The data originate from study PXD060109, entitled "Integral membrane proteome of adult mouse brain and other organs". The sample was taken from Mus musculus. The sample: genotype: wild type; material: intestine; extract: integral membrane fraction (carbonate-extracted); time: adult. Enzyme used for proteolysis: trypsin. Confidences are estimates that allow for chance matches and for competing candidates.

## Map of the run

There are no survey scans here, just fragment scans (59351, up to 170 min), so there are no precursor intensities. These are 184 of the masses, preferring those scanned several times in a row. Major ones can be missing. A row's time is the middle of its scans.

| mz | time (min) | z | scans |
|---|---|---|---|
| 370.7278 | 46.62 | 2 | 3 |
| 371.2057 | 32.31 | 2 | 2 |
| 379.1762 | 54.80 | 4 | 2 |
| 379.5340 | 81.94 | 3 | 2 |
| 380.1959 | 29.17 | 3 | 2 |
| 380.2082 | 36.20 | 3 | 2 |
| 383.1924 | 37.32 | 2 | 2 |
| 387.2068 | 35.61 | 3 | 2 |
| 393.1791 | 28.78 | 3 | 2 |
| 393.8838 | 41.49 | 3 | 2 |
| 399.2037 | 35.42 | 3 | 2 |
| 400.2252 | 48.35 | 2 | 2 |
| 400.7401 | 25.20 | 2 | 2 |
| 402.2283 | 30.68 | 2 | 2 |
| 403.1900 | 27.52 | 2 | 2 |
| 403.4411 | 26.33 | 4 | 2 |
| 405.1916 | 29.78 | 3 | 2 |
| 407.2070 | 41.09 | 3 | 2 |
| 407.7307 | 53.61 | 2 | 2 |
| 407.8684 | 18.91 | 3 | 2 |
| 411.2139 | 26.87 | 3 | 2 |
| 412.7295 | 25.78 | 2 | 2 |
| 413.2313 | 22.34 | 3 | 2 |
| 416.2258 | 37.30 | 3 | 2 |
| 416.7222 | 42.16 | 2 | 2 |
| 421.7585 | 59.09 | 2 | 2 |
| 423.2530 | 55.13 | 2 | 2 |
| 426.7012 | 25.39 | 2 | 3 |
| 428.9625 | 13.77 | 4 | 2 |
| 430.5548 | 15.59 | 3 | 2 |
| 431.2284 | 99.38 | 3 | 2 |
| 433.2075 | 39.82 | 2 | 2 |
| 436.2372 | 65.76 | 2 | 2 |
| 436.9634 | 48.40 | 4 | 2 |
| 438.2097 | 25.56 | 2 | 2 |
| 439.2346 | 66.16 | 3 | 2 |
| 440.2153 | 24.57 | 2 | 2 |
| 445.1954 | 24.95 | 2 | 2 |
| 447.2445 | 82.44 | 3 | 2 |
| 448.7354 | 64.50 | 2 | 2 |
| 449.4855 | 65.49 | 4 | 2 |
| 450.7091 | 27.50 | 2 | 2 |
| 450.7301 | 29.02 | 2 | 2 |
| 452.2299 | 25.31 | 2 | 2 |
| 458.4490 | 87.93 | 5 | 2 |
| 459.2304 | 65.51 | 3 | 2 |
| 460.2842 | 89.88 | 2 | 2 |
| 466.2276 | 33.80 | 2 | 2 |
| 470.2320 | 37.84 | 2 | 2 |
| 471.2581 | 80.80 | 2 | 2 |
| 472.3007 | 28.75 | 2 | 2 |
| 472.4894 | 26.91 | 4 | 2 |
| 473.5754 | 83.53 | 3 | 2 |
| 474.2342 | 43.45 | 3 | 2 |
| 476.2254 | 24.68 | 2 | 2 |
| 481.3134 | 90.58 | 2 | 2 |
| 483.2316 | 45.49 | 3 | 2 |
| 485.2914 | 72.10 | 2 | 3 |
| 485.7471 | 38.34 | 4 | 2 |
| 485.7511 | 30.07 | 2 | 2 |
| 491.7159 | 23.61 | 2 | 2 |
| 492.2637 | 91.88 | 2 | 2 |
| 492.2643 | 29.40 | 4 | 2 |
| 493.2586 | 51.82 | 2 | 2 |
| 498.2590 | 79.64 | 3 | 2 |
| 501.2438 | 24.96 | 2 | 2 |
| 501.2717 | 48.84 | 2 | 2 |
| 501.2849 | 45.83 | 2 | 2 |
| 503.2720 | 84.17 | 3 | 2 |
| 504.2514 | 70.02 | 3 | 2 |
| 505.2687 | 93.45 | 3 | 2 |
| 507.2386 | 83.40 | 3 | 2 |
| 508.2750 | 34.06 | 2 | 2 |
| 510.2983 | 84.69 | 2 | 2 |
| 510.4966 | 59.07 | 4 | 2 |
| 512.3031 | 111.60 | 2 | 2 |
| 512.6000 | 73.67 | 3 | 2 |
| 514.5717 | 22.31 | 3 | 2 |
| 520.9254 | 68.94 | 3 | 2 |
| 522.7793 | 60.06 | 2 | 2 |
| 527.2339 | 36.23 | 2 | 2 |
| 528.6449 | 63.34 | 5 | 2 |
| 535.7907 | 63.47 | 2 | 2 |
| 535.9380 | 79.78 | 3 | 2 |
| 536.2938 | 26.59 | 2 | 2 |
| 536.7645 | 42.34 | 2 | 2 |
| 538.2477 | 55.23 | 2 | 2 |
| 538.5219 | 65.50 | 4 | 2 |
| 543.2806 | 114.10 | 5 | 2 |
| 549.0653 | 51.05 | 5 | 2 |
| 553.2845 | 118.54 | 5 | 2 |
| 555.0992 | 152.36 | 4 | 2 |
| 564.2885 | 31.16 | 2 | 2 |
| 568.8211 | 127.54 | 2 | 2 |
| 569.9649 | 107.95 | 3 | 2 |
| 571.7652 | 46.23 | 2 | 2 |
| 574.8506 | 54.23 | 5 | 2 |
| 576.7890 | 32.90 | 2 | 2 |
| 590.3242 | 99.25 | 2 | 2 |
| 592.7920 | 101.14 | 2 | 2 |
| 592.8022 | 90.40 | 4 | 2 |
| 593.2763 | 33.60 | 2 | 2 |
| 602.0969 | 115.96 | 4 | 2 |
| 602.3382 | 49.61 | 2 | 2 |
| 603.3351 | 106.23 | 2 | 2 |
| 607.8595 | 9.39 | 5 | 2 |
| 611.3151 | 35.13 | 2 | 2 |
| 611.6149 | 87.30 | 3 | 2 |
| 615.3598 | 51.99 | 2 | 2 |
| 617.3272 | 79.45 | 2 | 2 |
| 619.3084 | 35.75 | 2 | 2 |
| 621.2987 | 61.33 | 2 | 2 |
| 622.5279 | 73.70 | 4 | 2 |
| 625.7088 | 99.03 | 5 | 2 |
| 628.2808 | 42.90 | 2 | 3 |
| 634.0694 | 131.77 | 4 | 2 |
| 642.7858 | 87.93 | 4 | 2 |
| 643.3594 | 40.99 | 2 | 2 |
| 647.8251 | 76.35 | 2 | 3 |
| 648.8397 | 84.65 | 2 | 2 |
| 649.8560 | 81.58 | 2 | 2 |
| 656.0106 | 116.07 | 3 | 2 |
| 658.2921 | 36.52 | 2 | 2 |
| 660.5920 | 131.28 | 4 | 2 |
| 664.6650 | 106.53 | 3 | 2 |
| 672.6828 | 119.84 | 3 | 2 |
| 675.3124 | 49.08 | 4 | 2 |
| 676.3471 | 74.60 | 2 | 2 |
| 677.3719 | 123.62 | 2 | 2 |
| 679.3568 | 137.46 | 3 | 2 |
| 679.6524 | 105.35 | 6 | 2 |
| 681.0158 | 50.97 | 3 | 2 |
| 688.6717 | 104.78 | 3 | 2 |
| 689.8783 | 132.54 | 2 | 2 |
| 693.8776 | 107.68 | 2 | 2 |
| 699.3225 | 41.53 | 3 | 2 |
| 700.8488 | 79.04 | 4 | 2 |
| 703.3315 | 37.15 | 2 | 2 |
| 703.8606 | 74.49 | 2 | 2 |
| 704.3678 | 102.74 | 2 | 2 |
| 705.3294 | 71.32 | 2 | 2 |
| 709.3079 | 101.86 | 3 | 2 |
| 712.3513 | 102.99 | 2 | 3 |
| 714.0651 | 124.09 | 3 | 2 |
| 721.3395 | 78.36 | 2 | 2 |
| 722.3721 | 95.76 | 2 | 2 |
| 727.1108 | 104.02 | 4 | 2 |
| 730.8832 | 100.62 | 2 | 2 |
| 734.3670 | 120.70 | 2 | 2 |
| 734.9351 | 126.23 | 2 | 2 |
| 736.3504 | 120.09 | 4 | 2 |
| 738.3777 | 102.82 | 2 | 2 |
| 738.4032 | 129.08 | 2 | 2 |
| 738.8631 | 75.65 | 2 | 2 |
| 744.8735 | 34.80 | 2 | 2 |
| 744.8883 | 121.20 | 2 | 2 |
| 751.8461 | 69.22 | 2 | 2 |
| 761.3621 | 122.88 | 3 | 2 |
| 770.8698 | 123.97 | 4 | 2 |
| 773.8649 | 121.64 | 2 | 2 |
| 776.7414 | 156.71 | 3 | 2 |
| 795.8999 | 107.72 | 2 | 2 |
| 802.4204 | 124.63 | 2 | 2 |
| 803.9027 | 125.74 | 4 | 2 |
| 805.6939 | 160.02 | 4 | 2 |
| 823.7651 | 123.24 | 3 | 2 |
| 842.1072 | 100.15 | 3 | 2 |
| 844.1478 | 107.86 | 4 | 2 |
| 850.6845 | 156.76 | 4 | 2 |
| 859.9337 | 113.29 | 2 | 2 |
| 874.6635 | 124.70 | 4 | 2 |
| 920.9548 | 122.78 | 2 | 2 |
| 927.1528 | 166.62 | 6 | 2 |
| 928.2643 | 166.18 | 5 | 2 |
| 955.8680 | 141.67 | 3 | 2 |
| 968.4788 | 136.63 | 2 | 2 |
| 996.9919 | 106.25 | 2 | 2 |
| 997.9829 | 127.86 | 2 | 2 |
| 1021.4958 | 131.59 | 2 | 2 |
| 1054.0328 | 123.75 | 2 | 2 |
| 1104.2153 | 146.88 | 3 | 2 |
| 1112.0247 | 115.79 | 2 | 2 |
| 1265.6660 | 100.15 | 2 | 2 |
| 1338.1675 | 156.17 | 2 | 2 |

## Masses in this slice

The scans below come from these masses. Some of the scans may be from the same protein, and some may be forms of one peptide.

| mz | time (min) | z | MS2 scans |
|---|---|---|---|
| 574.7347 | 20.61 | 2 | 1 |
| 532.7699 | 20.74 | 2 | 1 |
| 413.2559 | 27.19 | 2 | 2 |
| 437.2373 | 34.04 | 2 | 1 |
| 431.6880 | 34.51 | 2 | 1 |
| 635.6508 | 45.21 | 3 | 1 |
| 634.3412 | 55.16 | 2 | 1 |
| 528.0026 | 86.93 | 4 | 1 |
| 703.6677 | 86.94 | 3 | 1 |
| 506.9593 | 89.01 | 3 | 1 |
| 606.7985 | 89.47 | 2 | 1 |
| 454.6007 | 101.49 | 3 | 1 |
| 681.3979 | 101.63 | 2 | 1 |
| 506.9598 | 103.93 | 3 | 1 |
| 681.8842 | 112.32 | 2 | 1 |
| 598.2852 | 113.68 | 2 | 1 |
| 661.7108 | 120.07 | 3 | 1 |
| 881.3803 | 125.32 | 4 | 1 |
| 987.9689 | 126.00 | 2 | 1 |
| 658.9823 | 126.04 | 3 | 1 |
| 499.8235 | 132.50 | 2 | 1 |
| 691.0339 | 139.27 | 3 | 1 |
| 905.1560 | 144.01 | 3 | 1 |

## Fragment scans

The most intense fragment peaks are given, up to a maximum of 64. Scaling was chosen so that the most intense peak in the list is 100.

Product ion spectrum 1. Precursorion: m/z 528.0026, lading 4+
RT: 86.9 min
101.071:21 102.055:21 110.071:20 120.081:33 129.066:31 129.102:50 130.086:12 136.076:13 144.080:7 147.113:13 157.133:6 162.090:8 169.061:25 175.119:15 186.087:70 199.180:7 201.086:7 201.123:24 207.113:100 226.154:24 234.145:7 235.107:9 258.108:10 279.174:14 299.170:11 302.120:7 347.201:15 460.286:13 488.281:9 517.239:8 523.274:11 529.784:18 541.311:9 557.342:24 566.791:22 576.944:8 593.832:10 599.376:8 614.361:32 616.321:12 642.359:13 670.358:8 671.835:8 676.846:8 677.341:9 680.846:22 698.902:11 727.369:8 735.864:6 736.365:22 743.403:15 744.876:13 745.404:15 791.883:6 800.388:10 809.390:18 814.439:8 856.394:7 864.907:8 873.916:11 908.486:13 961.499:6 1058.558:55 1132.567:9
Peak assignments: Q immonium = 101.07, E immonium = 102.06, H immonium = 110.07, F immonium = 120.08, Y immonium = 136.08, y(1)+ = 175.12, a(2)+ = 207.11, b(2)+ = 235.11, int. GAE = 258.11, y(4)+ = 488.28, y(8)++ = 523.27, y(9)++ = 566.79, y(10)++ = 616.32, y(11)-H2O++ = 671.84, y(11)++ = 680.85, y(12)-H2O++ = 735.86, y(12)-NH3++ = 736.37, y(12)++ = 744.88, y(13)-H2O++ = 800.39, y(13)++ = 809.39, y(14)-H2O++ = 864.91, y(14)++ = 873.92, y(7)+ = 908.49, y(9)+ = 1132.57
Peptide matches:
1) SFGAEEQEVSHYKEALER (very high)
Likely interfering peptide: GQLPKPFAEGPLATR (3+), giving b(2)+ = 186.09, b(3)+ = 299.17, y(3)+ = 347.20, y(4)+ = 460.29, y(5)+ = 557.34, y(6)+ = 614.36, y(7)+ = 743.40, y(8)+ = 814.44, y(10)+ = 1058.56

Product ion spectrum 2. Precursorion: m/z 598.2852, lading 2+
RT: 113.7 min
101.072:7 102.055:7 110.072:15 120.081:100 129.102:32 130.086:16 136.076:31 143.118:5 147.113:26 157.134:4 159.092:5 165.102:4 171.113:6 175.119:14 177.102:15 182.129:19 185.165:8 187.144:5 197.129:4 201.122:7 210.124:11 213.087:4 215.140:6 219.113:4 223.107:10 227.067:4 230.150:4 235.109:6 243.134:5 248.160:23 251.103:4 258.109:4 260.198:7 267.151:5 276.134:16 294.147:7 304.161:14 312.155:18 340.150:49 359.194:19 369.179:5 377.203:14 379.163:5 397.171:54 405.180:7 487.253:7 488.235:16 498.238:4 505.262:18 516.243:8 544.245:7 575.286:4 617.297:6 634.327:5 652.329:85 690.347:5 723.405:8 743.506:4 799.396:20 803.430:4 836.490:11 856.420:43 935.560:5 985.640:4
Peak assignments: Q immonium = 101.07, E immonium = 102.06, F immonium = 120.08, y(1)-H2O+ = 129.10, y(1)-NH3+ = 130.09, int. LG-CO = 143.12, y(1)+ = 147.11, int. LG = 171.11, b(2)+ = 227.07, y(2)-H2O+ = 230.15, y(2)+ = 248.16, int. QE = 258.11, int. FQ = 276.13, a(3)+ = 312.16, b(3)+ = 340.15, y(3)-H2O+ = 359.19, a(4)+ = 369.18, y(3)+ = 377.20, b(4)-H2O+ = 379.16, b(4)+ = 397.17, int. FQE = 405.18, y(4)-H2O+ = 487.25, y(4)-NH3+ = 488.24, y(4)+ = 505.26, a(5)+ = 516.24, b(5)+ = 544.25, y(5)+ = 652.33, y(6)+ = 799.40, y(7)+ = 856.42
Peptide matches:
1) (pyro)-QDLGFFQETK (very high)

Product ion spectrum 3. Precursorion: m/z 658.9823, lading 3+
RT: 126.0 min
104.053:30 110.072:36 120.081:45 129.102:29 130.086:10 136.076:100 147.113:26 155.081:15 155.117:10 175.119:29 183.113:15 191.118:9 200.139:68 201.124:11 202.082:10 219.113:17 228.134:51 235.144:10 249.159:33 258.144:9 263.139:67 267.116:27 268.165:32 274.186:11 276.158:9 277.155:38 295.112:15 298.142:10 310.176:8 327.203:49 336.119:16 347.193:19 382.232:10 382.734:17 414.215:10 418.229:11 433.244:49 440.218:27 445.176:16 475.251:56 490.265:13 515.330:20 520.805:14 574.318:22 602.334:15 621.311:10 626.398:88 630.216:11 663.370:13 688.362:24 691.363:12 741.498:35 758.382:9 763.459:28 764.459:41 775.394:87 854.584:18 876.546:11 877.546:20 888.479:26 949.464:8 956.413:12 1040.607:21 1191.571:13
Peak assignments: M immonium = 104.05, y(1)-H2O+ = 129.10, y(1)-NH3+ = 130.09, Y immonium = 136.08, y(1)+ = 147.11, int. LS-H2O = 183.11, a(2)+ = 200.14, int. LS = 201.12, int. SN = 202.08, b(2)+ = 228.13, int. VY-CO = 235.14, y(2)-H2O+ = 258.14, int. VY = 263.14, int. YM-CO = 267.12, y(2)+ = 276.16, int. YM = 295.11, b(3)-NH3+ = 310.18, b(3)+ = 327.20, int. YGD = 336.12, y(3)+ = 347.19, y(4)+ = 418.23, y(5)+ = 475.25, b(4)+ = 490.27, y(6)+ = 574.32, b(5)+ = 621.31, y(7)+ = 688.36, y(8)+ = 775.39, y(9)+ = 888.48, b(8)+ = 956.41, y(12)+ = 1191.57
Peptide matches:
1) NLVYMYGDMLSNVGAAEK (very high)

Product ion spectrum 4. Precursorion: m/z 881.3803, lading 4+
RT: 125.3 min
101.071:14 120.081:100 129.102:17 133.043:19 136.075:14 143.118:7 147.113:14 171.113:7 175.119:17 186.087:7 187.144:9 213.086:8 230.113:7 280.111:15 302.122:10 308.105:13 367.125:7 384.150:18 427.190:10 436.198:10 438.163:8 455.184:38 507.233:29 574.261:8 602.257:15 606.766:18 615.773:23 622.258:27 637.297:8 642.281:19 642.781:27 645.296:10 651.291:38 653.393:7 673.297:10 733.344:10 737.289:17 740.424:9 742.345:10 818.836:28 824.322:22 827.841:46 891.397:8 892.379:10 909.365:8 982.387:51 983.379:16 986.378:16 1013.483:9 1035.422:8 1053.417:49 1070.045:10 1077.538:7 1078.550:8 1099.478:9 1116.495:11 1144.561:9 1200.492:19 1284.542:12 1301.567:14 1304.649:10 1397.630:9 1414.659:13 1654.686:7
Peak assignments: no ion series assigned
Peptide matches: unassigned

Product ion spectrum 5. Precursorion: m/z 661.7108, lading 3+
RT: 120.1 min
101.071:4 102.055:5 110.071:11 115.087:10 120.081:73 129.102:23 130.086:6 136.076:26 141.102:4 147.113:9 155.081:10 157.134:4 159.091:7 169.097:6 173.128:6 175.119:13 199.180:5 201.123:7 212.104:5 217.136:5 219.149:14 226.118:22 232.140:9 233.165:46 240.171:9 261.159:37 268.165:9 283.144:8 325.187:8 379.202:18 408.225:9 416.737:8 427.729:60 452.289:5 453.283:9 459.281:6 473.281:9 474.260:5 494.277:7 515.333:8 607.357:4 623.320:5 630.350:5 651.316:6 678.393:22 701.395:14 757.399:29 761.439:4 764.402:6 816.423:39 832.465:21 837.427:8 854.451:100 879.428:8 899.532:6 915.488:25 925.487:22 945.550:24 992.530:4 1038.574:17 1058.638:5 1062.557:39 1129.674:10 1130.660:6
Peak assignments: Q immonium = 101.07, E immonium = 102.06, int. AP-CO = 141.10, int. PG = 155.08, W immonium = 159.09, int. AP = 169.10, y(1)+ = 175.12, int. PN = 212.10, int. PQ = 226.12, y(2)+ = 232.14, int. PGI = 268.17, int. PNL = 325.19, y(6)++ = 379.20, b(8)-NH3++ = 408.23, b(8)++ = 416.74, y(7)++ = 427.73, int. PGILA = 452.29, b(4)+ = 453.28, b(9)++ = 473.28, int. PPWL = 494.28, int. PPWLE = 623.32, b(6)+ = 678.39, y(6)+ = 757.40, b(8)+ = 832.47, y(7)-NH3+ = 837.43, y(7)+ = 854.45, y(8)+ = 925.49, b(9)+ = 945.55, y(9)+ = 1038.57, b(10)+ = 1058.64, b(11)+ = 1129.67
Peptide matches:
1) KPNLPQPGILAPPWLEGR (very high)
Likely interfering peptide: FLFVDADQIVR (2+), giving b(2)+ = 261.16, y(4)+ = 515.33, y(6)+ = 701.40, y(7)+ = 816.42, y(8)+ = 915.49, y(9)+ = 1062.56

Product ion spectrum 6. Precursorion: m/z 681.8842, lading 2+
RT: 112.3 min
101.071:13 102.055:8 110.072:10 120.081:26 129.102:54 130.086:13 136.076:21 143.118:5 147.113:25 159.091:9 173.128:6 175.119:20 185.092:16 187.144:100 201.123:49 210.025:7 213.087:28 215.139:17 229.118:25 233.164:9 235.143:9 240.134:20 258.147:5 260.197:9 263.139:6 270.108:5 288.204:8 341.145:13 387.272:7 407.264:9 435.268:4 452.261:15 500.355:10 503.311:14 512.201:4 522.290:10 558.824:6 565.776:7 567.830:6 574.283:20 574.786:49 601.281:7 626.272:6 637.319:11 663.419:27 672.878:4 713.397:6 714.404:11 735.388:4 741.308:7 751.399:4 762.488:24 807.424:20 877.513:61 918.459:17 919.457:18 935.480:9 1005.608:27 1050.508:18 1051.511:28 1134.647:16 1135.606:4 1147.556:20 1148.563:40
Peak assignments: E immonium = 102.06, Y immonium = 136.08, y(1)+ = 175.12, a(2)+ = 201.12, b(2)+ = 229.12, y(2)+ = 288.20, y(3)+ = 387.27, y(4)+ = 500.36, y(8)++ = 503.31, y(9)-H2O++ = 558.82, y(9)++ = 567.83, b(5)+ = 601.28, y(5)+ = 663.42, precursor-H2O++ = 672.88, y(6)+ = 762.49, y(7)+ = 877.51, y(8)+ = 1005.61, y(9)+ = 1134.65
Peptide matches:
1) DLEKDVYLVIR (very high)
Likely interfering peptide: TLPDQGLDDFLK (2+), giving y(1)+ = 147.11, b(2)+ = 215.14, y(2)+ = 260.20, y(3)+ = 407.26, y(4)+ = 522.29, y(5)+ = 637.32, y(7)+ = 807.42, y(8)+ = 935.48, y(9)+ = 1050.51, y(10)+ = 1147.56

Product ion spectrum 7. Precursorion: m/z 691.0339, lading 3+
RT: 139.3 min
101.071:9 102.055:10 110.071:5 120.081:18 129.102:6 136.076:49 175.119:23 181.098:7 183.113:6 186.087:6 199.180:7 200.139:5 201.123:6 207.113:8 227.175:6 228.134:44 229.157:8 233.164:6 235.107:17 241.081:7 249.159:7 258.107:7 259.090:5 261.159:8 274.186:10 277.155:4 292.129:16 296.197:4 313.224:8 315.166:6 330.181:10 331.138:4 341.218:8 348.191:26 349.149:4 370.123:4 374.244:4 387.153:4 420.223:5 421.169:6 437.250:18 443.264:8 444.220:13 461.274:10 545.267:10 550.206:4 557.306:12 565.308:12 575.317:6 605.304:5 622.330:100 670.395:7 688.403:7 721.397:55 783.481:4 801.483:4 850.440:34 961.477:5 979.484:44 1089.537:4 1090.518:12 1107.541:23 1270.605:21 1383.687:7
Peak assignments: Q immonium = 101.07, E immonium = 102.06, F immonium = 120.08, Y immonium = 136.08, y(1)+ = 175.12, int. LS-H2O = 183.11, int. GQ = 186.09, int. LL-CO = 199.18, a(3)+ = 200.14, int. LS = 201.12, int. SF-CO = 207.11, int. LL = 227.18, b(3)+ = 228.13, int. FL-CO = 233.16, int. SF = 235.11, int. EE-H2O = 241.08, int. LY-CO = 249.16, int. QE = 258.11, int. EE = 259.09, int. FL = 261.16, y(2)+ = 274.19, int. LY = 277.16, int. YQ = 292.13, a(4)+ = 313.22, int. LSF-H2O = 330.18, b(4)+ = 341.22, int. LSF = 348.19, int. GQY = 349.15, int. FLL = 374.24, int. QEE = 387.15, y(3)-NH3+ = 420.22, int. YQE = 421.17, y(3)+ = 437.25, int. LLSF = 461.27, y(9)-H2O++ = 545.27, b(6)-H2O+ = 557.31, y(4)+ = 565.31, b(6)+ = 575.32, y(5)-NH3+ = 605.30, y(5)+ = 622.33, b(7)-H2O+ = 670.40, b(7)+ = 688.40, y(6)+ = 721.40, b(8)-H2O+ = 783.48, b(8)+ = 801.48, y(7)+ = 850.44, y(8)-H2O+ = 961.48, y(8)+ = 979.48, y(9)-H2O+ = 1089.54, y(9)-NH3+ = 1090.52, y(9)+ = 1107.54, y(10)+ = 1270.61, y(11)+ = 1383.69
Peptide matches:
1) GGLLSFLLYQEEVGQYVR (very high)

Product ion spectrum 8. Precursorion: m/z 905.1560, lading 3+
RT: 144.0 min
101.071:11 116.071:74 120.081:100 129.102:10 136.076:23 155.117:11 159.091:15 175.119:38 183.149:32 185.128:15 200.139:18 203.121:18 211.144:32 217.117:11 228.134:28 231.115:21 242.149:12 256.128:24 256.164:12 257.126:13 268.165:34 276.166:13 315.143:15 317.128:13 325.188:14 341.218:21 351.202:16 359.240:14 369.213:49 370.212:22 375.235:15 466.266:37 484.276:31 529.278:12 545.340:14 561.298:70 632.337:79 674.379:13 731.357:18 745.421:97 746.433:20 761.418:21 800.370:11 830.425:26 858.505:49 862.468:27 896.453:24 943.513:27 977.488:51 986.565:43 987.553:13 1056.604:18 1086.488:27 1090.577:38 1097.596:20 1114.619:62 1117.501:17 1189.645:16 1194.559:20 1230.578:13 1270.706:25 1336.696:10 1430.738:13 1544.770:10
Peak assignments: Q immonium = 101.07, y(1)+ = 175.12, a(2)+ = 203.12, b(2)+ = 231.12, int. ALG = 242.15, y(2)+ = 276.17, int. GMQ = 317.13, int. QVL = 341.22, y(3)+ = 375.24, y(5)+ = 561.30, y(6)+ = 632.34, b(7)+ = 731.36, y(7)+ = 745.42, b(8)+ = 830.43, y(8)+ = 858.51, b(9)+ = 943.51, y(9)+ = 986.57, b(10)+ = 1056.60, y(10)-NH3+ = 1097.60, y(10)+ = 1114.62, y(12)+ = 1270.71, y(13)+ = 1430.74, y(14)+ = 1544.77
Peptide matches:
1) VMALGMQVLILNC(cam)GVQQILAGEVTR (very high)
Likely interfering peptide: AIAFQDC(cam)PVDLFFVLDTSESVALR (3+), giving b(2)+ = 185.13, b(3)+ = 256.16, y(3)+ = 359.24, y(5)+ = 545.34, y(6)+ = 674.38, y(7)+ = 761.42, y(9)+ = 977.49, y(10)+ = 1090.58, b(10)+ = 1117.50, y(11)+ = 1189.65, b(11)+ = 1230.58

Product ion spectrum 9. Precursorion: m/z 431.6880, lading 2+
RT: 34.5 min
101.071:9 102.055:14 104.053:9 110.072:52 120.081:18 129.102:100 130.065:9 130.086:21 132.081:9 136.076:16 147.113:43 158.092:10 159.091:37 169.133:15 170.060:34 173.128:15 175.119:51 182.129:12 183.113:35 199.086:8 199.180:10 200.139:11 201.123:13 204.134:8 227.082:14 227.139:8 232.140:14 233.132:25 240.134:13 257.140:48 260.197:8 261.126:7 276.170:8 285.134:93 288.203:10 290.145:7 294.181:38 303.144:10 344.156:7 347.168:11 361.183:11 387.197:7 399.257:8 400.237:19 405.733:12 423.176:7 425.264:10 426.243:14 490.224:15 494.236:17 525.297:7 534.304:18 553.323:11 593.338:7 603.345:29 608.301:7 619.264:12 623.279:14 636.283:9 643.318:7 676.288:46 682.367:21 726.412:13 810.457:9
Peak assignments: E immonium = 102.06, y(1)-NH3+ = 158.09, W immonium = 159.09, y(1)+ = 175.12, y(2)+ = 232.14, y(3)-NH3+ = 344.16, y(3)+ = 361.18, precursor-NH3++ = 423.18, y(4)+ = 490.22, y(5)+ = 619.26, y(6)+ = 676.29
Peptide matches:
1) WGEEEGR (very high)
Likely interfering peptide: QVGSLKEQHLR (3+), giving y(2)+ = 288.20, y(3)+ = 425.26, y(4)+ = 553.32, y(5)+ = 682.37, y(6)+ = 810.46

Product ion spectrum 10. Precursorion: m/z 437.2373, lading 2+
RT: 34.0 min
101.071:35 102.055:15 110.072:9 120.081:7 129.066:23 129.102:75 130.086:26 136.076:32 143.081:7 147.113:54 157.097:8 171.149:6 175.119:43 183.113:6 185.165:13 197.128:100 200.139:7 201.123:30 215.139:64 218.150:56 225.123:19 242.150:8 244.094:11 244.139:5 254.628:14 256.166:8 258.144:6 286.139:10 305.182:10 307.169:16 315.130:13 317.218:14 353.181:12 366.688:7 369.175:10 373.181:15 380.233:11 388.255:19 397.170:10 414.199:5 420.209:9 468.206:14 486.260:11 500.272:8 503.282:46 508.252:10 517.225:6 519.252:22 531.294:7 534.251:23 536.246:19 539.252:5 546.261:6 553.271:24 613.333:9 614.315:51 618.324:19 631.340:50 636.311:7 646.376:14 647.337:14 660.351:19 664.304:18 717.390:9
Peak assignments: Q immonium = 101.07, a(1)+ = 102.06, y(1)-H2O+ = 129.10, y(1)-NH3+ = 130.09, y(1)+ = 147.11, y(2)-H2O+ = 200.14, y(2)-NH3+ = 201.12, a(2)+ = 215.14, y(2)+ = 218.15, b(2)-H2O+ = 225.12, int. IQ = 242.15, int. QD = 244.09, int. DAV = 286.14, y(6)-H2O++ = 307.17, int. QDA = 315.13, y(3)+ = 317.22, b(3)-H2O+ = 353.18, y(4)+ = 388.26, int. QDAV = 414.20, b(4)-H2O+ = 468.21, y(5)-NH3+ = 486.26, y(5)+ = 503.28, y(6)-H2O+ = 613.33, y(6)-NH3+ = 614.32, y(6)+ = 631.34
Peptide matches:
1) EIQDAVAK (very high)
Likely interfering peptide: GVVVATGDR (2+), giving b(2)+ = 157.10, y(1)+ = 175.12, b(3)+ = 256.17, y(5)+ = 519.25, y(6)+ = 618.32, y(7)+ = 717.39

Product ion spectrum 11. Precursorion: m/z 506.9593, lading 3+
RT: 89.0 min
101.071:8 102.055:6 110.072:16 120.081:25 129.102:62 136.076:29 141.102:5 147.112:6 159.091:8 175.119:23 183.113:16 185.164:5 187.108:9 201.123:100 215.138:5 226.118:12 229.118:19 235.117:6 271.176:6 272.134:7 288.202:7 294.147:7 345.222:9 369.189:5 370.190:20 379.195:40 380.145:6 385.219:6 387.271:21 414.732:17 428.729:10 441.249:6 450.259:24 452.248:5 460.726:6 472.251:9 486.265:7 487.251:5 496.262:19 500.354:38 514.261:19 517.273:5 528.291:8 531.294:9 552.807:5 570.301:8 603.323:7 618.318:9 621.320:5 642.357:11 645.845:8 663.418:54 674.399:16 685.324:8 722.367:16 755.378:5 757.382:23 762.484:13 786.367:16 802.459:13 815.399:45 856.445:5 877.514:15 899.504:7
Relative to scan 6, this peptide measures about 156.10 Da heavier. The peaks in common include scan 6's y(1)+, y(2)+, y(3)+, y(4)+, y(5)+, y(6)+ and y(7)+. Moved by the same mass: that scan's b(2)+ to 385.22 (b(3)+ here), b(5)+ to 757.38 (b(6)+ here).
Peak assignments: E immonium = 102.06, Y immonium = 136.08, y(1)+ = 175.12, y(2)-NH3+ = 271.18, b(2)+ = 272.13, y(2)+ = 288.20, b(6)-H2O++ = 370.19, b(6)++ = 379.20, b(3)+ = 385.22, y(3)+ = 387.27, b(7)++ = 428.73, a(4)+ = 486.27, y(4)+ = 500.35, b(4)+ = 514.26, b(5)+ = 642.36, y(5)+ = 663.42, b(6)+ = 757.38, y(6)+ = 762.48, b(7)+ = 856.45, y(7)+ = 877.51
Peptide matches:
1) RDLEKDVYLVIR (very high)

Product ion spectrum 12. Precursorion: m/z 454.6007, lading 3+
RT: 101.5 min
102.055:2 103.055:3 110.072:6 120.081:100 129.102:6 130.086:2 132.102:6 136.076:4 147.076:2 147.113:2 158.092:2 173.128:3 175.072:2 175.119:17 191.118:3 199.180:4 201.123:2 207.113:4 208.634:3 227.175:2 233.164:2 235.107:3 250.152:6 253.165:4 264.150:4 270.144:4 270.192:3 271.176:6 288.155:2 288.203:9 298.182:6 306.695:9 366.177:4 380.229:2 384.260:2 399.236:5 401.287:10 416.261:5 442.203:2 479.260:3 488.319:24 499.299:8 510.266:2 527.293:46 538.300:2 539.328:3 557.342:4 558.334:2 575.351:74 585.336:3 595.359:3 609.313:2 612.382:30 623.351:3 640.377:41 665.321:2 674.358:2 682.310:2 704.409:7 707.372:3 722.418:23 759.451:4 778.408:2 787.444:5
Peak assignments: E immonium = 102.06, F immonium = 120.08, int. SS-CO = 147.08, y(1)-NH3+ = 158.09, int. SL-CO = 173.13, int. SS = 175.07, y(1)+ = 175.12, b(3)-H2O++ = 191.12, int. LL-CO = 199.18, int. SL = 201.12, int. FS-CO = 207.11, int. LL = 227.18, int. FS = 235.11, b(2)-NH3+ = 253.17, b(4)++ = 264.15, int. SSL-H2O = 270.14, b(2)+ = 270.19, y(2)-NH3+ = 271.18, int. SSL = 288.16, y(2)+ = 288.20, y(3)-NH3+ = 384.26, b(3)+ = 399.24, y(3)+ = 401.29, y(4)+ = 488.32, a(4)+ = 499.30, b(4)-NH3+ = 510.27, b(4)+ = 527.29, y(5)-H2O+ = 557.34, y(5)+ = 575.35, b(10)-H2O++ = 585.34, a(5)+ = 612.38, b(5)-NH3+ = 623.35, b(5)+ = 640.38, y(6)-H2O+ = 704.41, y(6)+ = 722.42, a(6)+ = 759.45, b(6)+ = 787.44
Peptide matches:
1) IREQLFSSLLR (very high)

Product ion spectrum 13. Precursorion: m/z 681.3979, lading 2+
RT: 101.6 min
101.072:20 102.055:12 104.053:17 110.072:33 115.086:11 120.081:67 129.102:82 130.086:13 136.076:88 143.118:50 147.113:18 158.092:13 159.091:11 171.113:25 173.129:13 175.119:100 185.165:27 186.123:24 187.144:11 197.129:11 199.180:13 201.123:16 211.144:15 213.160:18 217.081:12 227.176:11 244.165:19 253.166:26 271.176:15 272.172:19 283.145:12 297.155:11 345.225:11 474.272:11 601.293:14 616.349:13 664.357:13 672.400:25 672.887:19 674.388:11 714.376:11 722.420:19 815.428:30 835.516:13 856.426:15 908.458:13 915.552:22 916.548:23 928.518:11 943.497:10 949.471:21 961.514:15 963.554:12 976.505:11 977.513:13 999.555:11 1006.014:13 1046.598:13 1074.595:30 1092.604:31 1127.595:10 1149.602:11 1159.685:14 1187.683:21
Peak assignments: Q immonium = 101.07, E immonium = 102.06, F immonium = 120.08, y(1)-NH3+ = 158.09, y(1)+ = 175.12, b(2)-NH3+ = 253.17, y(2)-NH3+ = 271.18, y(10)-NH3++ = 616.35, precursor-H2O++ = 672.40, precursor-NH3++ = 672.89, y(6)+ = 722.42, y(7)+ = 835.52, b(8)-H2O+ = 943.50, b(8)+ = 961.51, y(8)+ = 963.55, a(9)+ = 1046.60, b(9)+ = 1074.60, y(9)+ = 1092.60, a(10)+ = 1159.69, b(10)+ = 1187.68
Peptide matches:
1) IREQLFSSLLR (very high)

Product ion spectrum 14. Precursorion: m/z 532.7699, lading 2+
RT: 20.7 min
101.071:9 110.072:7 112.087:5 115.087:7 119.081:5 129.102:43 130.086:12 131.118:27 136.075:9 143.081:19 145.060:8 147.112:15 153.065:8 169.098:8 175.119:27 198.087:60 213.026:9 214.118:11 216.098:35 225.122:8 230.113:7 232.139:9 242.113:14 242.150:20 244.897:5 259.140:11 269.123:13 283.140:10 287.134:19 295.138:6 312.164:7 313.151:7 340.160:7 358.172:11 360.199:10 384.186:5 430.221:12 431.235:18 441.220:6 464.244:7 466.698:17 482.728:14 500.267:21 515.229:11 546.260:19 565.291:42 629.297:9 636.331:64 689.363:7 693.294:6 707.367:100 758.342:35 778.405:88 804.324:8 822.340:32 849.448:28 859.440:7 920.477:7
Peak assignments: R-NH3 immonium = 112.09, int. AA-CO = 115.09, int. AA = 143.08, b(2)+ = 145.06, y(1)+ = 175.12, b(3)-H2O+ = 198.09, int. AAA = 214.12, b(3)+ = 216.10, int. SAA = 230.11, y(2)-NH3+ = 259.14, b(4)-H2O+ = 269.12, b(4)+ = 287.13, b(5)-H2O+ = 340.16, b(5)+ = 358.17, y(4)+ = 464.24, y(5)+ = 565.29, y(6)+ = 636.33, y(7)-H2O+ = 689.36, y(7)+ = 707.37, y(8)+ = 778.41, y(9)+ = 849.45, y(10)+ = 920.48
Peptide matches:
1) GSAAAAATTSTR (very high)

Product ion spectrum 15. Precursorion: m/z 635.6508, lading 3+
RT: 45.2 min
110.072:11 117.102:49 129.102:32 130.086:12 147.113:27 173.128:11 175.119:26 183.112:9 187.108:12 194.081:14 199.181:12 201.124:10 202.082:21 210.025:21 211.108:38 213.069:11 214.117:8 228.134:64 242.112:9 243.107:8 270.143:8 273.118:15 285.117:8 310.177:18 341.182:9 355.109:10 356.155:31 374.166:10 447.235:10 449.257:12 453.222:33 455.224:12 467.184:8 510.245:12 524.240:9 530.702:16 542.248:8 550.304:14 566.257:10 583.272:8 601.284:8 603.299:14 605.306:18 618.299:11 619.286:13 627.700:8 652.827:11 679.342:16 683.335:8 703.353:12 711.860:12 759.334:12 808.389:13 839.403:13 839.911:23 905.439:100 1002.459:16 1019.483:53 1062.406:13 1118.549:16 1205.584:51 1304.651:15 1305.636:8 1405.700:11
Peak assignments: y(1)-H2O+ = 129.10, y(1)-NH3+ = 130.09, y(1)+ = 147.11, int. TV-CO = 173.13, int. TV-H2O = 183.11, int. VS = 187.11, int. TV = 201.12, int. NS = 202.08, b(2)-NH3+ = 211.11, int. VN = 214.12, b(2)+ = 228.13, int. QN = 243.11, int. NSA = 273.12, int. NSAT = 374.17, y(3)+ = 449.26, y(7)++ = 453.22, y(8)++ = 510.25, y(4)+ = 550.30, y(10)++ = 603.30, y(11)++ = 652.83, y(5)+ = 679.34, b(7)-NH3+ = 683.34, y(12)++ = 703.35, int. PEETC(pam)K = 759.33, y(6)+ = 808.39, y(15)++ = 839.40, y(15)++ isotope = 839.91, y(7)+ = 905.44, y(8)-NH3+ = 1002.46, y(8)+ = 1019.48, y(9)+ = 1118.55, y(10)+ = 1205.58, y(11)+ = 1304.65, y(12)+ = 1405.70
Peptide matches:
1) VQNSATVSVNPEETC(pam)KK (moderate)

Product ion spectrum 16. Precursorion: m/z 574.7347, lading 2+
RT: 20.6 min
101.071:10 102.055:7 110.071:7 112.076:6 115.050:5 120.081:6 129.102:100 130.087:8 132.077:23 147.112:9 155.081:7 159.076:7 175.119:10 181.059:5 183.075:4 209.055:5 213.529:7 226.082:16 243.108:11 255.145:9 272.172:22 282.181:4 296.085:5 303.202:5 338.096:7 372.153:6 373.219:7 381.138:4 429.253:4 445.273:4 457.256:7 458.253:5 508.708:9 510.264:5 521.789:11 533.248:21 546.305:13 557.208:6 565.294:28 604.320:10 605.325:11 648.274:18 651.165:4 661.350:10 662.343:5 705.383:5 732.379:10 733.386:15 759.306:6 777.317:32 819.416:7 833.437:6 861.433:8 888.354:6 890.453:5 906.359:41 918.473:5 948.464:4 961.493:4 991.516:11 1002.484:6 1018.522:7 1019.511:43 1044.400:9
Peak assignments: Q immonium = 101.07, E immonium = 102.06, y(1)+ = 175.12, b(2)-NH3+ = 226.08, b(2)+ = 243.11, y(2)-NH3+ = 255.15, y(2)+ = 272.17, b(3)+ = 372.15, y(3)+ = 373.22, y(8)-H2O++ = 508.71, y(4)+ = 533.25, y(5)+ = 648.27, y(6)-H2O+ = 759.31, y(6)+ = 777.32, y(7)-H2O+ = 888.35, y(7)+ = 906.36
Peptide matches:
1) NQEEDC(cam)TPR (very high)

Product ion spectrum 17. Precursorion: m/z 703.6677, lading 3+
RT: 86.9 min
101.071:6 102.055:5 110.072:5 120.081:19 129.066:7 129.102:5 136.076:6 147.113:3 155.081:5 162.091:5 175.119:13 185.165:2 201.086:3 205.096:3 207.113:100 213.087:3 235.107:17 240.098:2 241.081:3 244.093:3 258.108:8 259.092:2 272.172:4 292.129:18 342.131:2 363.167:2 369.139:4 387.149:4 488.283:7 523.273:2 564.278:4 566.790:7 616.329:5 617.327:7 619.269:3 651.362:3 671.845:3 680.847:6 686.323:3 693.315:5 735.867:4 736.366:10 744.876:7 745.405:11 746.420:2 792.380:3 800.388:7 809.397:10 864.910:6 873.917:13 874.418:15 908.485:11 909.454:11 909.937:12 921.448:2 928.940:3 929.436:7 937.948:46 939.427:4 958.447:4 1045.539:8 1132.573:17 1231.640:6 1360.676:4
Same neutral mass as scan 1, at another charge and at about the same time. The peaks in common include that scan's y(8)++, y(9)+, y(9)++, y(10)++, y(11)++, y(12)++, y(13)++ and y(14)++.
Peak assignments: Q immonium = 101.07, E immonium = 102.06, H immonium = 110.07, F immonium = 120.08, int. GA = 129.07, Y immonium = 136.08, y(1)+ = 175.12, int. AE = 201.09, int. FG = 205.10, a(2)+ = 207.11, b(2)+ = 235.11, int. EQ-H2O = 240.10, int. EE-H2O = 241.08, int. EQ = 258.11, int. EE = 259.09, b(3)+ = 292.13, b(4)+ = 363.17, int. EEQ-H2O = 369.14, int. EEQ = 387.15, y(4)+ = 488.28, y(8)++ = 523.27, y(9)++ = 566.79, y(10)++ = 616.33, y(5)+ = 617.33, y(11)-H2O++ = 671.85, y(11)++ = 680.85, y(12)-H2O++ = 735.87, y(12)-NH3++ = 736.37, y(12)++ = 744.88, y(13)-H2O++ = 800.39, y(13)++ = 809.40, y(14)-H2O++ = 864.91, y(14)++ = 873.92, y(14)++ isotope = 874.42, y(7)+ = 908.49, y(16)-H2O++ = 928.94, y(16)-NH3++ = 929.44, y(16)++ = 937.95, y(8)+ = 1045.54, y(9)+ = 1132.57, y(10)+ = 1231.64, y(11)+ = 1360.68
Peptide matches:
1) SFGAEEQEVSHYKEALER (very high)

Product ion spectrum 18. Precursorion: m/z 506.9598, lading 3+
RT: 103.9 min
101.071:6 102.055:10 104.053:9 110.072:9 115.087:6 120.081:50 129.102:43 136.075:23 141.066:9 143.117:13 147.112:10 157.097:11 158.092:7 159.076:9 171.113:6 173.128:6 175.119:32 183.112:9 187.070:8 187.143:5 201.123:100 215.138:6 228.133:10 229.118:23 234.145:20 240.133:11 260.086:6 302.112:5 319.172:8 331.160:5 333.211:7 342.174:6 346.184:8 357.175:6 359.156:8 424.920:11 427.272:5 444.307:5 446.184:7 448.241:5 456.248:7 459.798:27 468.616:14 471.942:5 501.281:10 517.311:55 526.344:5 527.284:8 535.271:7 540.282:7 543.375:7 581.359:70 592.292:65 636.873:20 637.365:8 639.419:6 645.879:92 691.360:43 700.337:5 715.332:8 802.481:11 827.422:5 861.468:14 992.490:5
Against scan 6, this peptide measures about 156.10 Da heavier. The peaks in common include scan 6's b(2)+ and y(1)+. Shifted by that mass, divided by the ion's charge: that scan's y(2)+ to 444.31 (y(3)+ here), y(3)+ to 543.38 (y(4)+ here), y(8)++ to 581.36 (y(9)++ here), y(9)++ to 645.88 (y(10)++ here).
Peak assignments: E immonium = 102.06, Y immonium = 136.08, y(1)-NH3+ = 158.09, y(1)+ = 175.12, a(2)+ = 201.12, b(2)+ = 229.12, y(3)+ = 444.31, y(7)++ = 459.80, y(11)+++ = 468.62, precursor-NH3+++ = 501.28, y(8)++ = 517.31, y(4)-NH3+ = 526.34, y(4)+ = 543.38, y(9)++ = 581.36, y(10)-H2O++ = 636.87, y(10)-NH3++ = 637.37, y(10)++ = 645.88
Peptide matches:
1) DLEKDVYLVIRR (very high)
Likely interfering peptide: ADIGVAMGIVGSDVSK (3+), giving y(1)+ = 147.11, b(2)+ = 187.07, y(2)+ = 234.15, y(3)+ = 333.21, b(4)+ = 357.18, y(4)+ = 448.24, b(5)+ = 456.25, b(6)+ = 527.28, y(5)+ = 535.27, y(6)+ = 592.29, y(7)+ = 691.36, y(9)+ = 861.47

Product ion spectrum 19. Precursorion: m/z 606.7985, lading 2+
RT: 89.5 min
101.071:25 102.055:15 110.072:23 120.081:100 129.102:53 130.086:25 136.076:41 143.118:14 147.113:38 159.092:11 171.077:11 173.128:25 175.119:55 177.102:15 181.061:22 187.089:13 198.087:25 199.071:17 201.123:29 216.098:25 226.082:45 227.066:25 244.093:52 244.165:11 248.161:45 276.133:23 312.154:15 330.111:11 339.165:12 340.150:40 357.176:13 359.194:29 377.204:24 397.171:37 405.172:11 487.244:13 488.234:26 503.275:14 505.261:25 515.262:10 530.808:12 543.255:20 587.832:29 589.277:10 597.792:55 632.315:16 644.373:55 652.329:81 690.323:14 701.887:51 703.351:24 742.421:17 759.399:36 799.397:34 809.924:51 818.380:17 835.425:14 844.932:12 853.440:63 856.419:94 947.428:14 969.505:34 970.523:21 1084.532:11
Compared with scan 2, this peptide measures about 17.03 Da heavier. Shared peaks include that scan's y(1)+, y(2)+, y(3)+, y(4)+, y(5)+, y(6)+ and y(7)+. Shifted by that mass: scan 2's b(2)+ to 244.09, b(3)+ to 357.18.
Peak assignments: a(1)+ = 101.07, E immonium = 102.06, F immonium = 120.08, y(1)-H2O+ = 129.10, y(1)-NH3+ = 130.09, y(1)+ = 147.11, a(2)+ = 216.10, b(2)-H2O+ = 226.08, b(2)-NH3+ = 227.07, b(2)+ = 244.09, y(2)+ = 248.16, int. FQ = 276.13, b(3)-H2O+ = 339.17, b(3)-NH3+ = 340.15, b(3)+ = 357.18, y(3)-H2O+ = 359.19, y(3)+ = 377.20, b(4)-NH3+ = 397.17, y(4)-NH3+ = 488.23, y(4)+ = 505.26, b(5)-H2O+ = 543.26, precursor-H2O++ = 597.79, y(5)+ = 652.33, b(6)-H2O+ = 690.32, y(6)+ = 799.40, b(7)-H2O+ = 818.38, y(7)+ = 856.42, b(8)-H2O+ = 947.43, y(8)+ = 969.51, y(9)+ = 1084.53
Peptide matches:
1) QDLGFFQETK (very high)

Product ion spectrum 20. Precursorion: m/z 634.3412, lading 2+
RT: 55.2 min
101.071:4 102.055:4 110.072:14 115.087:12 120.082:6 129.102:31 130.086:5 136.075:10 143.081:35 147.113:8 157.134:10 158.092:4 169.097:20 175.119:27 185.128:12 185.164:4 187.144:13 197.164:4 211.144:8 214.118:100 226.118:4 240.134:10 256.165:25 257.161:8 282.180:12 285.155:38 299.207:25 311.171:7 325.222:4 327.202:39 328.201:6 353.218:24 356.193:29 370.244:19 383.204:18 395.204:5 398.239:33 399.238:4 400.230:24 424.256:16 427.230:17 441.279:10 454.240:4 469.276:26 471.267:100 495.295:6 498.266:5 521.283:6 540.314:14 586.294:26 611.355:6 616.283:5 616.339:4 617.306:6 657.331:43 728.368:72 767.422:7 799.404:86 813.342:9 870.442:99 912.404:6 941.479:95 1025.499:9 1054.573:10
Peak assignments: Q immonium = 101.07, a(2)+ = 115.09, b(2)+ = 143.08, int. AL-CO = 157.13, y(1)-NH3+ = 158.09, int. AP = 169.10, y(1)+ = 175.12, int. AL = 185.13, b(3)+ = 214.12, int. PQ = 226.12, int. AAL = 256.17, int. AAAA = 285.16, a(4)+ = 299.21, b(4)+ = 327.20, a(5)+ = 370.24, y(3)-NH3+ = 383.20, b(5)+ = 398.24, y(3)+ = 400.23, a(6)+ = 441.28, y(4)-NH3+ = 454.24, b(6)+ = 469.28, y(4)+ = 471.27, b(7)+ = 540.31, y(5)+ = 586.29, b(8)+ = 611.36, y(6)+ = 657.33, y(7)+ = 728.37, y(8)+ = 799.40, y(9)+ = 870.44, y(10)+ = 941.48, y(11)+ = 1054.57
Peptide matches:
1) AAALAAAAADAPQR (very high)

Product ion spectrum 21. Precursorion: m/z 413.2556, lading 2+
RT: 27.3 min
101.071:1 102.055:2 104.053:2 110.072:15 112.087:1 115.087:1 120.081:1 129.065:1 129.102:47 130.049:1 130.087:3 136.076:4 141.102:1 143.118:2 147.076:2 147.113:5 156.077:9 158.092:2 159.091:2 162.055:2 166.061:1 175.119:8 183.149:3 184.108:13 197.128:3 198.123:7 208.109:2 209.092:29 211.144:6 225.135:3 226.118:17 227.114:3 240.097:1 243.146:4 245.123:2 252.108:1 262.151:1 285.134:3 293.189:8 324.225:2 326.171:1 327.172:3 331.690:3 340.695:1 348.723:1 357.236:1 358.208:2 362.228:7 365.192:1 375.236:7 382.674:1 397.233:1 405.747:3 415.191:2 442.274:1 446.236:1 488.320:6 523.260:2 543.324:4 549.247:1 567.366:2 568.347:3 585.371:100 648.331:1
Peak assignments: no ion series assigned
Peptide matches: unassigned

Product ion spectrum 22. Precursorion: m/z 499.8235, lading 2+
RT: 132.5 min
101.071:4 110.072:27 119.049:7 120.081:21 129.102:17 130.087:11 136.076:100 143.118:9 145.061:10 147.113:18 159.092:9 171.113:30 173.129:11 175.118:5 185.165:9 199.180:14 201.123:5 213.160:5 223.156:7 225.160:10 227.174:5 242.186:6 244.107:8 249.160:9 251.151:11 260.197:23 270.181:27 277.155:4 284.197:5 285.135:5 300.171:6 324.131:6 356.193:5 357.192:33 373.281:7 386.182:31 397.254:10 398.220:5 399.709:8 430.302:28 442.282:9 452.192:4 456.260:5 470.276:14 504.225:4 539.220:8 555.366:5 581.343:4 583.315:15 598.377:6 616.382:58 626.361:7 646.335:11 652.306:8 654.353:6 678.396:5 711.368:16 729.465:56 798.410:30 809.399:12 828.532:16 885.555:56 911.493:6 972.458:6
Peak assignments: y(1)-H2O+ = 129.10, y(1)-NH3+ = 130.09, a(2)+ = 143.12, y(1)+ = 147.11, W immonium = 159.09, b(2)+ = 171.11, a(3)+ = 242.19, y(2)+ = 260.20, b(3)+ = 270.18, int. GLL = 284.20, int. LWG = 357.19, y(3)+ = 373.28, y(4)+ = 430.30, int. GVLW = 456.26, int. LWGL = 470.28, y(5)+ = 616.38, b(6)+ = 626.36, y(6)+ = 729.47, y(7)+ = 828.53, y(8)+ = 885.56
Peptide matches:
1) LGVLWGLLK (very high)

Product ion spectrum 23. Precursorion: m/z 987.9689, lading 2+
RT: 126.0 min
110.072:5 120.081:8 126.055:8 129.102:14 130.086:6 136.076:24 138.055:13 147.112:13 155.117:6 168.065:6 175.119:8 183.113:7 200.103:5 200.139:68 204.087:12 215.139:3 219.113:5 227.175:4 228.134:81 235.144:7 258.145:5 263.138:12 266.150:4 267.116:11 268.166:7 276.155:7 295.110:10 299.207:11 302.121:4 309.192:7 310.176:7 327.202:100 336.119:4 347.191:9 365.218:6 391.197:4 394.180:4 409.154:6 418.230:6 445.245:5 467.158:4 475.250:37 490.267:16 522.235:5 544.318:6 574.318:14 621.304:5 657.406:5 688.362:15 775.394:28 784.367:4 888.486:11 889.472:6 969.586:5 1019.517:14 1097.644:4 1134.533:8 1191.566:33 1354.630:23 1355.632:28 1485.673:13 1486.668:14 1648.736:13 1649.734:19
Same neutral mass as scan 3, at another charge and at about the same time. The peaks in common include scan 3's y(3)+, y(4)+, y(5)+, y(6)+, y(7)+, y(8)+, y(9)+ and y(12)+.
Peak assignments: y(1)-H2O+ = 129.10, y(1)-NH3+ = 130.09, Y immonium = 136.08, y(1)+ = 147.11, int. GAA = 200.10, a(2)+ = 200.14, b(2)+ = 228.13, int. VY-CO = 235.14, y(2)-H2O+ = 258.15, int. VY = 263.14, int. YM-CO = 267.12, y(2)+ = 276.16, int. YM = 295.11, a(3)+ = 299.21, b(3)-H2O+ = 309.19, b(3)-NH3+ = 310.18, b(3)+ = 327.20, int. YGD = 336.12, y(3)+ = 347.19, int. VYM = 394.18, y(4)+ = 418.23, int. MYGD = 467.16, y(5)+ = 475.25, b(4)+ = 490.27, y(6)+ = 574.32, b(5)+ = 621.30, y(7)+ = 688.36, y(8)+ = 775.39, b(6)+ = 784.37, y(9)+ = 888.49, y(10)+ = 1019.52, y(11)+ = 1134.53, y(12)+ = 1191.57, y(13)+ = 1354.63, y(13)+ isotope = 1355.63, y(14)+ = 1485.67, y(14)+ isotope = 1486.67, y(15)+ = 1648.74, y(15)+ isotope = 1649.73
Peptide matches:
1) NLVYMYGDMLSNVGAAEK (very high)

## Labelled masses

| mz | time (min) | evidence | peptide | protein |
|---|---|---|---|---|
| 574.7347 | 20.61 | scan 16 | NQEEDC(cam)TPR | Ndfip2 |
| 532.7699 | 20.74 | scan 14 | GSAAAAATTSTR | Ndfip2 |
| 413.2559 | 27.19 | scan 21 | not assigned | - |
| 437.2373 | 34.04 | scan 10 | EIQDAVAK | Tap2 |
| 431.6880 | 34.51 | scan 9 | WGEEEGR | Muc17 |
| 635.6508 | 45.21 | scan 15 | VQNSATVSVNPEETC(pam)KK (uncertain) | Muc17, if the peptide is right |
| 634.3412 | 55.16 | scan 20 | AAALAAAAADAPQR | Ndfip2 |
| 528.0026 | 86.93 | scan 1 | SFGAEEQEVSHYKEALER | Tap2 |
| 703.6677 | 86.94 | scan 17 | SFGAEEQEVSHYKEALER | Tap2 |
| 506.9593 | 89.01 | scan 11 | RDLEKDVYLVIR | Tap2 |
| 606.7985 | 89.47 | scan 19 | QDLGFFQETK | Tap2 |
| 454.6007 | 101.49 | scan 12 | IREQLFSSLLR | Tap2 |
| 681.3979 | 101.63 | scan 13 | IREQLFSSLLR | Tap2 |
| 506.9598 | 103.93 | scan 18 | DLEKDVYLVIRR | Tap2 |
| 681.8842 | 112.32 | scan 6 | DLEKDVYLVIR | Tap2 |
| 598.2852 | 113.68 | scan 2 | (pyro)-QDLGFFQETK | Tap2 |
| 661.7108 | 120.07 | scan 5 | KPNLPQPGILAPPWLEGR | Tap2 |
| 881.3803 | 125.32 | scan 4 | not assigned | - |
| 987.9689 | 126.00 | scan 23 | NLVYMYGDMLSNVGAAEK | Tap2 |
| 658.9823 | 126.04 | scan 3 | NLVYMYGDMLSNVGAAEK | Tap2 |
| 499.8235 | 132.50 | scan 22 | LGVLWGLLK | Tap2 |
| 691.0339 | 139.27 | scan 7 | GGLLSFLLYQEEVGQYVR | Tap2 |
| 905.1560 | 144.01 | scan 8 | VMALGMQVLILNC(cam)GVQQILAGEVTR | Tap2 |

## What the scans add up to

- Scans 1, 2, 3, 5, 6, 7, 8, 10, 11, 12, 13, 17, 18, 19, 22 and 23: 12 peptides of Antigen peptide transporter 2 (Tap2, P36371). These scans cover residues 46-54, 224-244, 319-326, 343-360, 368-441 and 449-466 of its 702 residues.
- Scans 14, 16 and 20: 3 peptides of NEDD4 family-interacting protein 2 (Ndfip2, Q91ZP6). These scans cover residues 37-48 and 169-191 of its 311 residues.